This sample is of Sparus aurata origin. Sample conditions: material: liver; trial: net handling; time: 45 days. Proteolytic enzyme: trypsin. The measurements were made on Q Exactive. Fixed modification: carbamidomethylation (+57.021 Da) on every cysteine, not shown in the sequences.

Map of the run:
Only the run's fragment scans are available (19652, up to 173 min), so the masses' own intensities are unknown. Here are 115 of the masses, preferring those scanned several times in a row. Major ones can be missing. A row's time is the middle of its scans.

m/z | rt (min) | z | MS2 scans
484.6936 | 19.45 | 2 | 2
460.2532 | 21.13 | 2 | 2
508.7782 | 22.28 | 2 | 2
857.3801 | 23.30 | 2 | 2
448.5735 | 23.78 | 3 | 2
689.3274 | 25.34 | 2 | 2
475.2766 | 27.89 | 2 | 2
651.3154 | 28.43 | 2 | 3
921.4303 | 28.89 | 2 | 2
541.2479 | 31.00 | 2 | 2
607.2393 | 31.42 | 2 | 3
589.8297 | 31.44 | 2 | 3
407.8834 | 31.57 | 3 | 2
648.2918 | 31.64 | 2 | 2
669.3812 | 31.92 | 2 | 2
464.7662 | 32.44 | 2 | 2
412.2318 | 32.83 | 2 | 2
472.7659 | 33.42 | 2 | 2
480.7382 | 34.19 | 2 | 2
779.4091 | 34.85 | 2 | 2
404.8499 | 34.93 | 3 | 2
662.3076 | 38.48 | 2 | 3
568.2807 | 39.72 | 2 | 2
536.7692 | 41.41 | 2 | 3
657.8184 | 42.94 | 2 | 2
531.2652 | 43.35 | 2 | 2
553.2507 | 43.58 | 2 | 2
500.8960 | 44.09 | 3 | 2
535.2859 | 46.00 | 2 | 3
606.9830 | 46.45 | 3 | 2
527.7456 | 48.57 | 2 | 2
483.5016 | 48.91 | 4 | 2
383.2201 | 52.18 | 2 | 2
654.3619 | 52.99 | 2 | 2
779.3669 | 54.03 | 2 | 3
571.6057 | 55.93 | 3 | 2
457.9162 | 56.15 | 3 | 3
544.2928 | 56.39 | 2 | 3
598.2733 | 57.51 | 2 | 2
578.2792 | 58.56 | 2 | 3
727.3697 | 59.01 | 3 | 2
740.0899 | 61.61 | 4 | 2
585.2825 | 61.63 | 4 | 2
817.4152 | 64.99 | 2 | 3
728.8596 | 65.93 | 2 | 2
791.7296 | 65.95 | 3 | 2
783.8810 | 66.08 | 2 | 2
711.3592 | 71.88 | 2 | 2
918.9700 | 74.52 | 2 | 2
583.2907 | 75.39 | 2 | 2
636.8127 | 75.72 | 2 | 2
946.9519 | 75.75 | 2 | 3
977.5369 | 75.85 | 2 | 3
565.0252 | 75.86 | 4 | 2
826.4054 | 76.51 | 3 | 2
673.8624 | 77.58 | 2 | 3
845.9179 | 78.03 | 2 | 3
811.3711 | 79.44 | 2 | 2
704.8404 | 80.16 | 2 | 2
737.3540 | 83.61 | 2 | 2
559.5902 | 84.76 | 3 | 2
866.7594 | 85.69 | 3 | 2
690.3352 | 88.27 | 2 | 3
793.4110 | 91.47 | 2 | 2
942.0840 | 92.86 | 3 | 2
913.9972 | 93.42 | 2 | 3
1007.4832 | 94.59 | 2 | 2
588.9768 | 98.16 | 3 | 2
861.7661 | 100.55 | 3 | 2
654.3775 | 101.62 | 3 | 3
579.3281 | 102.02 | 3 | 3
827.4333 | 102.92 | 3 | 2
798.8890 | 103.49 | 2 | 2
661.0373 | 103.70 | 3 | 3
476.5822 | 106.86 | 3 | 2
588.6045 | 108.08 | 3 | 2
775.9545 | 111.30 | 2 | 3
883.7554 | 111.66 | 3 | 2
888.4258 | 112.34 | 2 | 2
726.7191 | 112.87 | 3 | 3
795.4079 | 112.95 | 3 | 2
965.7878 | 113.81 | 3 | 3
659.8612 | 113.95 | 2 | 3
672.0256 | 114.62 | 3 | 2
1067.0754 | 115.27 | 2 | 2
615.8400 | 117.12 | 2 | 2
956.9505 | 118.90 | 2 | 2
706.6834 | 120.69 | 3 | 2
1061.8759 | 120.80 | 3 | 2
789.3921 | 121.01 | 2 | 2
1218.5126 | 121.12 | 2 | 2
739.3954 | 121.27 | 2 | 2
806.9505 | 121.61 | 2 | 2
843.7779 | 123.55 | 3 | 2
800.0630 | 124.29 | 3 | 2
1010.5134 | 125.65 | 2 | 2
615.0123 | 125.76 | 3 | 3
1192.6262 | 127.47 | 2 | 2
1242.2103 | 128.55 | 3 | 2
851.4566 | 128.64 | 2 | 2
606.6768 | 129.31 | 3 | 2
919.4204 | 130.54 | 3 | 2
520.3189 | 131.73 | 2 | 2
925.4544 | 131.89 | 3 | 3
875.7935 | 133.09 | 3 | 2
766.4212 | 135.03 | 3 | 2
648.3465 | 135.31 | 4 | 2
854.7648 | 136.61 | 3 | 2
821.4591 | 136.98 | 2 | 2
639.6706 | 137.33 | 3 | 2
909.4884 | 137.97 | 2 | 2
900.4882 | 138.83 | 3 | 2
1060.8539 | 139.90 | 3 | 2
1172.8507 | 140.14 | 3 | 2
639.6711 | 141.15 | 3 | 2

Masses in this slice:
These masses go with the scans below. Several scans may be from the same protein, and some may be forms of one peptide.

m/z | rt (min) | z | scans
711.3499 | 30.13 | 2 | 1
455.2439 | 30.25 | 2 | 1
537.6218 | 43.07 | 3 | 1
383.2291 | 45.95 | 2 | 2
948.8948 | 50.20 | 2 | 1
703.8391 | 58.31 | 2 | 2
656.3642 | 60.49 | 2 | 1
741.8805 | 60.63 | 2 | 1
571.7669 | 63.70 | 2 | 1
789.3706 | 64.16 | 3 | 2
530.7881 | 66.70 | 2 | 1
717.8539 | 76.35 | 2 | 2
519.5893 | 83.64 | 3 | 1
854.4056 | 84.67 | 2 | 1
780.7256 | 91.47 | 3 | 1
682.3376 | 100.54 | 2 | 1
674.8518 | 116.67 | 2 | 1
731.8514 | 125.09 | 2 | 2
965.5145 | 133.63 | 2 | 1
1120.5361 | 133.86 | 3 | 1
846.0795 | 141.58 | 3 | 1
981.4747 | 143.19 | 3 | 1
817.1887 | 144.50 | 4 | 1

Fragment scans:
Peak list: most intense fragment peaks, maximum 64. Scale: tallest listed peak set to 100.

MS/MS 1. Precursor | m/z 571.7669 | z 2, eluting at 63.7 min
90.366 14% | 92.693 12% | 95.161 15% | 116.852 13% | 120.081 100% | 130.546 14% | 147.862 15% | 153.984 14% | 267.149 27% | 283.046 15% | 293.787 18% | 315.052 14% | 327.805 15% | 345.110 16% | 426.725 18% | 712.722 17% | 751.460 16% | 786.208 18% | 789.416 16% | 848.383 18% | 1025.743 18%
Fragment ions:
- immonium F, 120.081
- a2, 267.149
- y7, 848.383
Sequences that fit:
1. FFDNLCAQK	possible, 55%

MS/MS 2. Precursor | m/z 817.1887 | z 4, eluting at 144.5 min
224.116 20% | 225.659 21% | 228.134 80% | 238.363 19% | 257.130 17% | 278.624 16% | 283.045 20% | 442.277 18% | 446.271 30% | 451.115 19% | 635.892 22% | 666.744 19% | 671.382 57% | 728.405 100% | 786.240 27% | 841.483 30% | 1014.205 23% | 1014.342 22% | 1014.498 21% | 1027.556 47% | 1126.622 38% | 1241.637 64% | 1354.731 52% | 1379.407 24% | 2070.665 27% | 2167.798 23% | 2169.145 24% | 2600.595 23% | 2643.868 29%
Fragment ions:
- b2, 228.134
- y4, 446.271
- y6, 671.382
- y7, 728.405
- y8, 841.483
- y10, 1027.556
- y11, 1126.622
- b11, 1241.637
- y13, 1354.731
Sequences that fit:
1. VQWTDAERAAIVSLWGKIDVGEIGPQALSR	probable, 90%

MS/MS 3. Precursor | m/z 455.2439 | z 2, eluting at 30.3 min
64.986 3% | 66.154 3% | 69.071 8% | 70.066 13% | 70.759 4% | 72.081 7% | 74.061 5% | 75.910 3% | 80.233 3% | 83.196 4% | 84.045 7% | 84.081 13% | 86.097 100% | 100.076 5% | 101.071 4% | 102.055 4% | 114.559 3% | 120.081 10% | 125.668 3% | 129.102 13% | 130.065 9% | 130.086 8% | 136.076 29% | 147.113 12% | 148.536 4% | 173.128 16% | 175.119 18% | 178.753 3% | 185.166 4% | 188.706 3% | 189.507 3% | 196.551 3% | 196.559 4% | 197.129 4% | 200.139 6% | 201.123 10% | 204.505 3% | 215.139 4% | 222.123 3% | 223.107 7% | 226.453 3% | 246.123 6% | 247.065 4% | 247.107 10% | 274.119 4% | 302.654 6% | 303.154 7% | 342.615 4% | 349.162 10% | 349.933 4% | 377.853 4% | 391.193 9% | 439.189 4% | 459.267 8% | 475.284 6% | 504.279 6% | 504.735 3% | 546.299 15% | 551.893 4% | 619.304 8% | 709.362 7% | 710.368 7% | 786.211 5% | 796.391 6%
Fragment ions:
- immonium L/I, 86.097
- immonium Y, 136.076
- a2, 173.128
- y1, 175.119
- b2, 201.123
- y4, 459.267
- y5, 546.299
- y6, 709.362
- y7, 796.391
Sequences that fit:
1. ISYSGNIR	confident, 98%

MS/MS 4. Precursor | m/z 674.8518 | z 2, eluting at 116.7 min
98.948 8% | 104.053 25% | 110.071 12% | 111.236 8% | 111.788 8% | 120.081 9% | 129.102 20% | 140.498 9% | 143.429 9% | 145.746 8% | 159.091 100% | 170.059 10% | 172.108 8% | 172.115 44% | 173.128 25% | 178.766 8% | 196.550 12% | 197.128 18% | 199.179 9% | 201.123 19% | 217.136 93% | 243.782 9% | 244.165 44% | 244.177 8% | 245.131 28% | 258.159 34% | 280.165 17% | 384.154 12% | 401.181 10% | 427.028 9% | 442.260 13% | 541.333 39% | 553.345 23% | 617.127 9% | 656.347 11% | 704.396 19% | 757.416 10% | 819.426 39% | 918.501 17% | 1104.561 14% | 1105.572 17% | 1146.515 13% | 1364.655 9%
Fragment ions:
- immonium M, 104.053
- y1-H2O, 129.102
- immonium W, 159.091
- internal SL-CO, 173.128
- internal SL, 201.123
- a2, 217.136
- y2, 244.165
- b2, 245.131
- internal WVD, 401.181
- y5, 541.333
- y6, 704.396
- y7, 819.426
- y8, 918.501
- y9, 1104.561
- y9 isotope, 1105.572
Sequences that fit:
1. MIWVDYPSLPK	confident, 99%

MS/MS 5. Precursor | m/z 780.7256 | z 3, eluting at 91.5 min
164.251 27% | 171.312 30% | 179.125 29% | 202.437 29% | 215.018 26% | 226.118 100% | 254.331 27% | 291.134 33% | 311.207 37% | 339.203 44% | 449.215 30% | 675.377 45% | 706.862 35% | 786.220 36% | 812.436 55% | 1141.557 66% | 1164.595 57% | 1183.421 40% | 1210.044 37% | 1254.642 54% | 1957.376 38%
Fragment ions:
- b3, 226.118
- a4, 311.207
- b4, 339.203
- y6, 675.377
- y13++, 706.862
- y7, 812.436
- y10, 1141.557
- y11, 1254.642
Sequences that fit:
1. PGALLCTNTSALDVDHLASQTR	probable, 90%

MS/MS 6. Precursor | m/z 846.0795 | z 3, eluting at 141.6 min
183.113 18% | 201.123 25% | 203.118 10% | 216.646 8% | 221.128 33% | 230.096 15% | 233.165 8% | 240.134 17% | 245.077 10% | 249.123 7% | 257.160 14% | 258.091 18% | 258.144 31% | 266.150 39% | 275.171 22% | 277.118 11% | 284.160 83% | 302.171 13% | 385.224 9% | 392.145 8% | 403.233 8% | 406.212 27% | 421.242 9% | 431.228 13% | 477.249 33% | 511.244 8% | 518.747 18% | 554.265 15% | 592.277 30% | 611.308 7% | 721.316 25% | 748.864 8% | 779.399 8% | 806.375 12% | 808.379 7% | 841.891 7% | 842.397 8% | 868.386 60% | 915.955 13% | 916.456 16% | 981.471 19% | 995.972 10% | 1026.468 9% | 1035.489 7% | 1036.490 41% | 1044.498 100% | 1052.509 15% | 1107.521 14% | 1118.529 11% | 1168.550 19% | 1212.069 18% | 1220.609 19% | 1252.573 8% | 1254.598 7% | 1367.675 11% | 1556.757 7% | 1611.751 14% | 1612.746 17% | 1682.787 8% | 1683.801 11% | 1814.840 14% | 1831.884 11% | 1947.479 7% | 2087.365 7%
Fragment ions:
- b2-H2O, 183.113
- b2, 201.123
- internal TF-CO, 221.128
- internal PC-CO, 230.096
- internal ED, 245.077
- internal TF, 249.123
- y2-H2O, 257.160
- internal PC, 258.091
- y2-NH3, 258.144
- y2, 275.171
- internal FE, 277.118
- b3-H2O, 284.160
- b3, 302.171
- internal FED, 392.145
- y3, 406.212
- b4-H2O, 431.228
- y4, 477.249
- internal PCPR, 511.244
- y5, 592.277
- y6, 721.316
- y21+++, 808.379
- y7, 868.386
- y16++, 915.955
- y16++ isotope, 916.456
- y8, 981.471
- y17++, 995.972
- y9-NH3, 1035.489
- y18++, 1044.498
- y9, 1052.509
- y20++, 1168.550
- y21++, 1212.069
Sequences that fit:
1. ISTFPCPRPAELDALFEDAMQK	confident, 99%

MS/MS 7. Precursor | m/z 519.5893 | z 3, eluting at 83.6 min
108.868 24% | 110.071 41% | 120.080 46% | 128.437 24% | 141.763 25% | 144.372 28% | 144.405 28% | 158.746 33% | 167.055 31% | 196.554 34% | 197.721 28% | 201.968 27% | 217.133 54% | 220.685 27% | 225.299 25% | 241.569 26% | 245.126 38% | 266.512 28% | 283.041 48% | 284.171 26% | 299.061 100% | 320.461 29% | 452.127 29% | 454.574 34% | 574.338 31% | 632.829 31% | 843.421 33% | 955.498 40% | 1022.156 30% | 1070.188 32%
Fragment ions:
- immonium H, 110.071
- immonium F, 120.080
- y2, 284.171
- y8, 955.498
Sequences that fit:
1. ENNPFLGIDCLHK	possible, 60%

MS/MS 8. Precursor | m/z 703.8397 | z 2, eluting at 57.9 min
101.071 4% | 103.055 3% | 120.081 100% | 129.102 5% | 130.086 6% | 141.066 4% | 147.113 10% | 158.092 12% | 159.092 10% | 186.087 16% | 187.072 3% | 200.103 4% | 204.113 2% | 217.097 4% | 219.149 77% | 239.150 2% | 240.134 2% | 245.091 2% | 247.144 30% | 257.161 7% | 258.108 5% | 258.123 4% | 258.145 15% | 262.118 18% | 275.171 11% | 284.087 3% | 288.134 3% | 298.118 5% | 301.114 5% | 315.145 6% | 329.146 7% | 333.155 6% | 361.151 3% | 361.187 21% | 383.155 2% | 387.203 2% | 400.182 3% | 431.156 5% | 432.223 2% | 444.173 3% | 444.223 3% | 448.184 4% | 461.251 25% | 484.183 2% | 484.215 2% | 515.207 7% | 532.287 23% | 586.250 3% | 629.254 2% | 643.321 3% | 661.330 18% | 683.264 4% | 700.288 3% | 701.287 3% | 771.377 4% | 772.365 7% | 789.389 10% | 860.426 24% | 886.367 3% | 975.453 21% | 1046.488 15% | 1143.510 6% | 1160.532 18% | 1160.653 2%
Fragment ions:
- immonium Q, 101.071
- immonium F, 120.081
- y1-H2O, 129.102
- y1-NH3, 130.086
- y1, 147.113
- internal NA-CO, 158.092
- immonium W, 159.092
- internal NA, 186.087
- internal AD, 187.072
- internal AQ, 200.103
- a2, 219.149
- b2, 247.144
- y2-H2O, 257.161
- internal QE, 258.108
- internal AW, 258.123
- y2-NH3, 258.145
- internal FN, 262.118
- y2, 275.171
- internal NAD, 301.114
- internal WQ, 315.145
- internal AQE, 329.146
- internal FNA, 333.155
- b3, 361.187
- internal AQEA, 400.182
- b4, 432.223
- internal DAQE, 444.173
- y3-NH3, 444.223
- internal FNAD, 448.184
- y3, 461.251
- y4, 532.287
- y5-H2O, 643.321
- y5, 661.330
- y6-H2O, 771.377
- y6-NH3, 772.365
- y6, 789.389
- y7, 860.426
- y8, 975.453
- y9, 1046.488
- y10-NH3, 1143.510
- y10, 1160.532
Sequences that fit:
1. VFNADAQEAWQK	confident, 99%

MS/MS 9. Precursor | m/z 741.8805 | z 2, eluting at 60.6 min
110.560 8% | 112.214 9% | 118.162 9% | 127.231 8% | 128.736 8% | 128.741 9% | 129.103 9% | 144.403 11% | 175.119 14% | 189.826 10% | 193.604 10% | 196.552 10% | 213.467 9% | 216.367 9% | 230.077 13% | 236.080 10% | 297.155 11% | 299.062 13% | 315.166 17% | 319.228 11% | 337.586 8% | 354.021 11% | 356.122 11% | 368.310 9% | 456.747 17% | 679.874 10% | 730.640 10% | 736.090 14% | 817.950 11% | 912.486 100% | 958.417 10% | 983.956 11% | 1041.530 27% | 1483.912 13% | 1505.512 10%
Fragment ions:
- y1, 175.119
- b3, 230.077
- y10++, 456.747
- y10, 912.486
- y11, 1041.530
Sequences that fit:
1. GDGLVEPGLASGPSAR	probable, 90%

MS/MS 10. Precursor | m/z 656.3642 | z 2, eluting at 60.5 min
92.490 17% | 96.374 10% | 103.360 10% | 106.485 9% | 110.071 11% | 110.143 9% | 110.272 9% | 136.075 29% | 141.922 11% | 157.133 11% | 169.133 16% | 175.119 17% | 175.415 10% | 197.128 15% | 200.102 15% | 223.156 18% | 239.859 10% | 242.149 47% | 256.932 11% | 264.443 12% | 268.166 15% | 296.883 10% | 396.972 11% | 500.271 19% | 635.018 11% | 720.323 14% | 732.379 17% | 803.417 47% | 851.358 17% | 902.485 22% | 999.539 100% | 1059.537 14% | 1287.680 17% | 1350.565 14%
Fragment ions:
- internal PV-CO, 169.133
- y1, 175.119
- internal PV, 197.128
- internal QA, 200.102
- b3, 242.149
- internal APV, 268.166
- y9++, 500.271
- y6, 732.379
- y7, 803.417
- y8, 902.485
- y9, 999.539
Sequences that fit:
1. GAIAPVACVQAVR	confident, 99%

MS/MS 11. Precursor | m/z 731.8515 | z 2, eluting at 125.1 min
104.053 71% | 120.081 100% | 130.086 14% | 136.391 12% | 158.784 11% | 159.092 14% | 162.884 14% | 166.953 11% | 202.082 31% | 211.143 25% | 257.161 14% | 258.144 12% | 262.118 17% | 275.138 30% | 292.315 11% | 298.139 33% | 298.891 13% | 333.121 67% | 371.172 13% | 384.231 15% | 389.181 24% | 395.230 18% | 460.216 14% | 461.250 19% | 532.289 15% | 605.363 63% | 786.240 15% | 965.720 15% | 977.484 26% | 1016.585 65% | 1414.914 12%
Fragment ions:
- immonium F, 120.081
- y1-NH3, 130.086
- immonium W, 159.092
- y2-H2O, 257.161
- y2-NH3, 258.144
- b2, 275.138
- b3-H2O, 371.172
- b3, 389.181
- b4, 460.216
- y3, 461.250
- y4, 532.289
Sequences that fit:
1. [Formyl]-VFNADVQEAWQK	possible, 40%

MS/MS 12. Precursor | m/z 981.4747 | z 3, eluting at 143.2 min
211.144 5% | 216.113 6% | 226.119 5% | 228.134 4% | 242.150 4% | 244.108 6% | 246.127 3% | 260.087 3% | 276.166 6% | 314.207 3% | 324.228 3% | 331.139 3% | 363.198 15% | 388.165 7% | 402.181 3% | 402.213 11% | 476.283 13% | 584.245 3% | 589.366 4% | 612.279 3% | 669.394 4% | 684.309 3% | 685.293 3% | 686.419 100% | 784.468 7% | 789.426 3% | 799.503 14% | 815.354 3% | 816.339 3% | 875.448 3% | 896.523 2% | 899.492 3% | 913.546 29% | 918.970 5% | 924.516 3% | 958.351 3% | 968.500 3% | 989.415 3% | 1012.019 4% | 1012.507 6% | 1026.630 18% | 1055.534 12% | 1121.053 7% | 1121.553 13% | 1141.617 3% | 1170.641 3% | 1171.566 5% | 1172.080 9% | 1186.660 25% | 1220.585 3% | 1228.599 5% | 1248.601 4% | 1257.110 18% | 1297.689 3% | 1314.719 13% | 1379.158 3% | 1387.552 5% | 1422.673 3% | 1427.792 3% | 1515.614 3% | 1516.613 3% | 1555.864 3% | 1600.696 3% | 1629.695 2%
Fragment ions:
- internal IP, 211.144
- internal GW-CO, 216.113
- b3-H2O, 226.119
- internal LN, 228.134
- internal QL, 242.150
- internal GW, 244.108
- y2, 276.166
- internal ILS, 314.207
- internal IPI, 324.228
- internal SGW, 331.139
- y3, 363.198
- internal CLN, 388.165
- internal LQC, 402.181
- y4, 476.283
- b6-NH3, 584.245
- y5, 589.366
- y6-NH3, 669.394
- b7-H2O, 684.309
- b7-NH3, 685.293
- y6, 686.419
- y7, 799.503
- b8-H2O, 815.354
- b8-NH3, 816.339
- y15++, 875.448
- y8-NH3, 896.523
- y8, 913.546
- y16++, 918.970
- y17++, 968.500
- b10-H2O, 989.415
- y18++, 1012.019
- y9, 1026.630
- y19++, 1055.534
- y20++, 1121.053
- y20++ isotope, 1121.553
- y21++, 1171.566
- y10, 1186.660
- y22++, 1228.599
- y23-NH3++, 1248.601
- y23++, 1257.110
- y11-NH3, 1297.689
- y11, 1314.719
- b14, 1387.552
- y12, 1427.792
- b15, 1515.614
- b15 isotope, 1516.613
- y13, 1555.864
Sequences that fit:
1. VSGWGNTMSSVSGDQLQCLNIPILSTR, carrying a sodium ion in place of a proton (+21.982 Da) at an undetermined site	probable, 90%

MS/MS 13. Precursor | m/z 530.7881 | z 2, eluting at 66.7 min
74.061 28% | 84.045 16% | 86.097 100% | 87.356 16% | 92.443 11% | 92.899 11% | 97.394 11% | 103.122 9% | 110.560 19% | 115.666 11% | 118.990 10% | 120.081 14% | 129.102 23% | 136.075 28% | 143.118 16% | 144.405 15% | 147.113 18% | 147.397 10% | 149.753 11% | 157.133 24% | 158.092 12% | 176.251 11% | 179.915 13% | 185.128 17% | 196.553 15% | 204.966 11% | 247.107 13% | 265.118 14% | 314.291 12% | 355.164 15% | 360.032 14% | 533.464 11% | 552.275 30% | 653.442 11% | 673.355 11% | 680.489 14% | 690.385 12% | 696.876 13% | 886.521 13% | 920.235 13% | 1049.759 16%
Fragment ions: none
Sequences that fit: unassigned

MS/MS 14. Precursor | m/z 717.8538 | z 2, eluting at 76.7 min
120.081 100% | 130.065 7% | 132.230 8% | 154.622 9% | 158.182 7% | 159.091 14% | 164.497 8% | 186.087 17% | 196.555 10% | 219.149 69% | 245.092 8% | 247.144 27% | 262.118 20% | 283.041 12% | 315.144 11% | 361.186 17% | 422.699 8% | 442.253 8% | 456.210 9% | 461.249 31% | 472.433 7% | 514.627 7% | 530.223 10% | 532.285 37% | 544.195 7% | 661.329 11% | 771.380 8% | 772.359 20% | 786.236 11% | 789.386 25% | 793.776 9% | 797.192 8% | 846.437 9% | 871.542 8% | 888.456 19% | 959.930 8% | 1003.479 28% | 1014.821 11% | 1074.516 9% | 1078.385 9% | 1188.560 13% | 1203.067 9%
Fragment ions:
- immonium F, 120.081
- immonium W, 159.091
- internal NA, 186.087
- a2, 219.149
- b2, 247.144
- internal FN, 262.118
- internal WQ, 315.144
- b3, 361.186
- y3, 461.249
- b5-NH3, 530.223
- y4, 532.285
- y5, 661.329
- y6-H2O, 771.380
- y6-NH3, 772.359
- y6, 789.386
- y7, 888.456
- y8, 1003.479
- y9, 1074.516
- y10, 1188.560
Sequences that fit:
1. VFNADVQEAWQK	confident, 99%

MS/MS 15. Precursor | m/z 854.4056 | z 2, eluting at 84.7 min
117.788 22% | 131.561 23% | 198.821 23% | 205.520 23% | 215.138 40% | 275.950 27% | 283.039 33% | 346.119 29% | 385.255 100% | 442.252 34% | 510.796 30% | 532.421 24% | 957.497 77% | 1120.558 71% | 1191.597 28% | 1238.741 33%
Fragment ions:
- a2, 215.138
- internal CNA, 346.119
- y3, 385.255
- y8, 957.497
- y9, 1120.558
- y10, 1191.597
Sequences that fit:
1. EICNAYTELNDPIR	probable, 90%

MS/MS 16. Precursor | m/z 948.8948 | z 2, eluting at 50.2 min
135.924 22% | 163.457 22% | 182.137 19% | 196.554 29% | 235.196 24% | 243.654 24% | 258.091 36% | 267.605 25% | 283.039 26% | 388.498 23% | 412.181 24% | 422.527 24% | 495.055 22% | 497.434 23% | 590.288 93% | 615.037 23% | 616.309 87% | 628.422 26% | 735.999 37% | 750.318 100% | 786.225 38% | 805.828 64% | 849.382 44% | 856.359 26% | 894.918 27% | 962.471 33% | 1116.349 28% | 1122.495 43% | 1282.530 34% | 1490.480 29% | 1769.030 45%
Fragment ions:
- y6, 590.288
- y7, 750.318
- y14++, 805.828
- y8, 849.382
- y15++, 856.359
- y9, 962.471
- y10, 1122.495
- y11, 1282.530
Sequences that fit:
1. GQTPCACCLVCPSSGSR	confident, 99%

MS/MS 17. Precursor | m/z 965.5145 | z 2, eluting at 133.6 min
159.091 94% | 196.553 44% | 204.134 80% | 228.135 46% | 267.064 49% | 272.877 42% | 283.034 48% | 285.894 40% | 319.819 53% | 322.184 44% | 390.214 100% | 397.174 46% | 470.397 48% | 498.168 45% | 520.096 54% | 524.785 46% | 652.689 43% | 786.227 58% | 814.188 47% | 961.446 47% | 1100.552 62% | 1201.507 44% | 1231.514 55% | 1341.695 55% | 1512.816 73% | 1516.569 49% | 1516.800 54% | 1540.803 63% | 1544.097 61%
Fragment ions:
- immonium W, 159.091
- y2, 204.134
- b2, 228.135
- y3, 390.214
- a14, 1512.816
- y14, 1516.800
- b14, 1540.803
Sequences that fit:
1. VQWTDAERAAIVSLWGK	probable, 90%

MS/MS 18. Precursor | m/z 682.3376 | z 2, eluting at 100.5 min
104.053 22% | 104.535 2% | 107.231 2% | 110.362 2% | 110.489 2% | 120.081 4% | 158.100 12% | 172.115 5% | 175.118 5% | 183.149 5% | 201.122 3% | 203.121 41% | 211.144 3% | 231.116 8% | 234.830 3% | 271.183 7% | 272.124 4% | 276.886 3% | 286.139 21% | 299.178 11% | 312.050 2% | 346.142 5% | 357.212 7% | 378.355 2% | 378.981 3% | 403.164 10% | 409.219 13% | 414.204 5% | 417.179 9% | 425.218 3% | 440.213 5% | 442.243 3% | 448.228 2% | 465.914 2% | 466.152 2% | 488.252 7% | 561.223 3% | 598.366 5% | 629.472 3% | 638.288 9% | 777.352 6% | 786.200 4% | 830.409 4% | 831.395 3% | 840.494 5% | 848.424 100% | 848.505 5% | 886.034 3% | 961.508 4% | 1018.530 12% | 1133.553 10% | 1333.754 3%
Fragment ions:
- immonium M, 104.053
- immonium F, 120.081
- y1, 175.118
- internal LP-CO, 183.149
- a2, 203.121
- internal LP, 211.144
- b2, 231.116
- internal VDG, 272.124
- internal DGL, 286.139
- b3, 346.142
- b4, 403.164
- y3, 409.219
- internal PIND, 440.213
- y5, 638.288
- y7-H2O, 830.409
- y7-NH3, 831.395
- y7, 848.424
- y8, 961.508
- y9, 1018.530
- y10, 1133.553
Sequences that fit:
1. MVDGLPINDFSR	confident, 99%

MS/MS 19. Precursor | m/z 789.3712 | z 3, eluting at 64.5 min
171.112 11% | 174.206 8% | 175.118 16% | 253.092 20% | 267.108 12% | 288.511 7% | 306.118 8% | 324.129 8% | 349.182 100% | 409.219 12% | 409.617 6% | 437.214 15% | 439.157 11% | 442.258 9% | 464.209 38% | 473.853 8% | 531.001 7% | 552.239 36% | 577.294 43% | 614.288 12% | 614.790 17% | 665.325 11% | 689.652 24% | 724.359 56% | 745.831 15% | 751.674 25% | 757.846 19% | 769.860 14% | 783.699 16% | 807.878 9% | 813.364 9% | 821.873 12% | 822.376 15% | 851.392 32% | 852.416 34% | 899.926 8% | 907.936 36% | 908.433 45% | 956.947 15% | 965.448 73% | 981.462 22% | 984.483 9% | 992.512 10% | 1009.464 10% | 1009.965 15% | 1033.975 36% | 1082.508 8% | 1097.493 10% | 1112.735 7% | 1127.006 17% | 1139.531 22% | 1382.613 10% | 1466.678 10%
Fragment ions:
- b2, 171.112
- y1, 175.118
- internal HD, 253.092
- internal EH, 267.108
- internal GEH-H2O, 306.118
- internal GEH, 324.129
- y3, 349.182
- a4, 409.219
- b4, 437.214
- internal GEHD, 439.157
- y4, 464.209
- b5, 552.239
- y5, 577.294
- b10++, 614.288
- b10++ isotope, 614.790
- b6, 665.325
- y17+++, 689.652
- y6, 724.359
- y19+++, 751.674
- b13++, 757.846
- y13++, 769.860
- p-NH3+++, 783.699
- b14-NH3++, 813.364
- b14++, 821.873
- b14++ isotope, 822.376
- y14++, 851.392
- y7, 852.416
- y15++, 907.936
- y15++ isotope, 908.433
- y16++, 965.448
- y8, 981.462
- b8, 984.483
- b17++, 1009.464
- b17++ isotope, 1009.965
- y17++, 1033.975
- y9, 1082.508
- y19++, 1127.006
- y10, 1139.531
- y12, 1382.613
Sequences that fit:
1. LGEHDIYRNEGTEQFIDSSR	confident, 99%

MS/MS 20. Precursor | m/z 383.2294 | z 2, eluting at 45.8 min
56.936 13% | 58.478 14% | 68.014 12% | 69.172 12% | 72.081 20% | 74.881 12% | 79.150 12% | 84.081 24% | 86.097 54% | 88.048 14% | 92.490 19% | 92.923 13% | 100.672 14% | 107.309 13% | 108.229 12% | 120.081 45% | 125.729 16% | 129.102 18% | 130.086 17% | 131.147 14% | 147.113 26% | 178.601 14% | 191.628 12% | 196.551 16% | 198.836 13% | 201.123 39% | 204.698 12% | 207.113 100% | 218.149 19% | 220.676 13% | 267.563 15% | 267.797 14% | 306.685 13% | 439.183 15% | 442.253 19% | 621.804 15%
Fragment ions: none
Sequences that fit: none found

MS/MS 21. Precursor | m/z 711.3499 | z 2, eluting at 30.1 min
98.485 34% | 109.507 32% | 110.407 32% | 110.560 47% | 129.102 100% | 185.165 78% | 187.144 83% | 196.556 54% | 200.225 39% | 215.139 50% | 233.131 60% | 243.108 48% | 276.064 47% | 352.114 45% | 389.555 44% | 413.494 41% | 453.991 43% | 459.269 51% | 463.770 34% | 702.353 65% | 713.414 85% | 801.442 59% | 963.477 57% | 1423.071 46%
Fragment ions: none
Sequences that fit: no confident match

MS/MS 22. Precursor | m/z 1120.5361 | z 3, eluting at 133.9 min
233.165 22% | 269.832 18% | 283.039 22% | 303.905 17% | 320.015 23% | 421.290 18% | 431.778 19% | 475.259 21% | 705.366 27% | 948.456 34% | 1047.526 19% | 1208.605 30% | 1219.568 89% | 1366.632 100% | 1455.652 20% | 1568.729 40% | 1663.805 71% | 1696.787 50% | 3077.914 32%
Fragment ions:
- y6, 705.366
- y8, 948.456
- y9, 1047.526
- y11, 1219.568
- y12, 1366.632
- b14, 1455.652
- b15, 1568.729
- y15, 1663.805
- b16, 1696.787
Sequences that fit:
1. LMCGGGVAADRGYFIQPTVFGDVQDNMTIAR	probable, 90%

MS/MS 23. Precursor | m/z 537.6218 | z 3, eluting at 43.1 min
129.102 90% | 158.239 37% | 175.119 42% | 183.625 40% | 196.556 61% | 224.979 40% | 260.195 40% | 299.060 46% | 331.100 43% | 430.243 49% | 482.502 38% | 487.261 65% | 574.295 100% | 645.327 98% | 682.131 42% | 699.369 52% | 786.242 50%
Fragment ions:
- y1, 175.119
- y4, 430.243
- y5, 487.261
- y6, 574.295
- y7, 645.327
- b7, 699.369
Sequences that fit:
1. KGDGLVEPGLASGPSAR	probable, 90%

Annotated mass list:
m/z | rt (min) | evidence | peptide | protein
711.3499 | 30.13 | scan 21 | no label | -
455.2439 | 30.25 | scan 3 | ISYSGNIR | EHHADH
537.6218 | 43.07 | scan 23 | KGDGLVEPGLASGPSAR | EHHADH
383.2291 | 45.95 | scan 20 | no label | -
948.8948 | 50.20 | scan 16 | GQTPCACCLVCPSSGSR | KHK
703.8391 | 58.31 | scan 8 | VFNADAQEAWQK | HBE1
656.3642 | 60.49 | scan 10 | GAIAPVACVQAVR | EHHADH
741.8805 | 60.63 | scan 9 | GDGLVEPGLASGPSAR | EHHADH
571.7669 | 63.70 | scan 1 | FFDNLCAQK (uncertain) | KARS1, if the peptide is right
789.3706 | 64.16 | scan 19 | LGEHDIYRNEGTEQFIDSSR | a variant or close relative of trypsin (A0A671WLF8)
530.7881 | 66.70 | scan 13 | no label | -
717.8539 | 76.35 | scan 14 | VFNADVQEAWQK | a variant or close relative of HBE1
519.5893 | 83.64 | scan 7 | ENNPFLGIDCLHK (uncertain) | CCT5, if the peptide is right
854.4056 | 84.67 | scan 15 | EICNAYTELNDPIR | KARS1
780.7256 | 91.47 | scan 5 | PGALLCTNTSALDVDHLASQTR | EHHADH
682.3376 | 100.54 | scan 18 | MVDGLPINDFSR | MDH1
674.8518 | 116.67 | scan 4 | MIWVDYPSLPK | PKLR
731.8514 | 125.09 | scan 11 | [Formyl]-VFNADVQEAWQK (only a guess) | a variant or close relative of HBE1, if the peptide is right
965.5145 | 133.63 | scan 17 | VQWTDAERAAIVSLWGK | HBE1
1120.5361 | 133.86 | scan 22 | LMCGGGVAADRGYFIQPTVFGDVQDNMTIAR | ALDH2
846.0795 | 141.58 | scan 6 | ISTFPCPRPAELDALFEDAMQK | EHHADH
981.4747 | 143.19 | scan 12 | VSGWGNTMSSVSGDQLQCLNIPILSTR plus a sodium ion in place of a proton (+21.982 Da), site not determined | a variant or close relative of trypsin (A0A671WLF8)
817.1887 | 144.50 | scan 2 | VQWTDAERAAIVSLWGKIDVGEIGPQALSR | HBE1

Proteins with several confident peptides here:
- Scans 2, 8, 14 and 17: 4 peptides of Ba1 globin, like (HBE1, A0A671UR14) or of its close relatives. Scan 11 may belong here too.
- Scans 3, 5, 6, 9, 10 and 23: 6 peptides of Peroxisomal bifunctional enzyme (EHHADH, A0A671Z256). These scans cover residues 197-218, 225-237, 359-366, 398-419 and 531-547 of its 719 residues.
- Scans 12 and 19: 2 peptides of trypsin (LOC115566653, A0A671WLF8) or of its close relatives.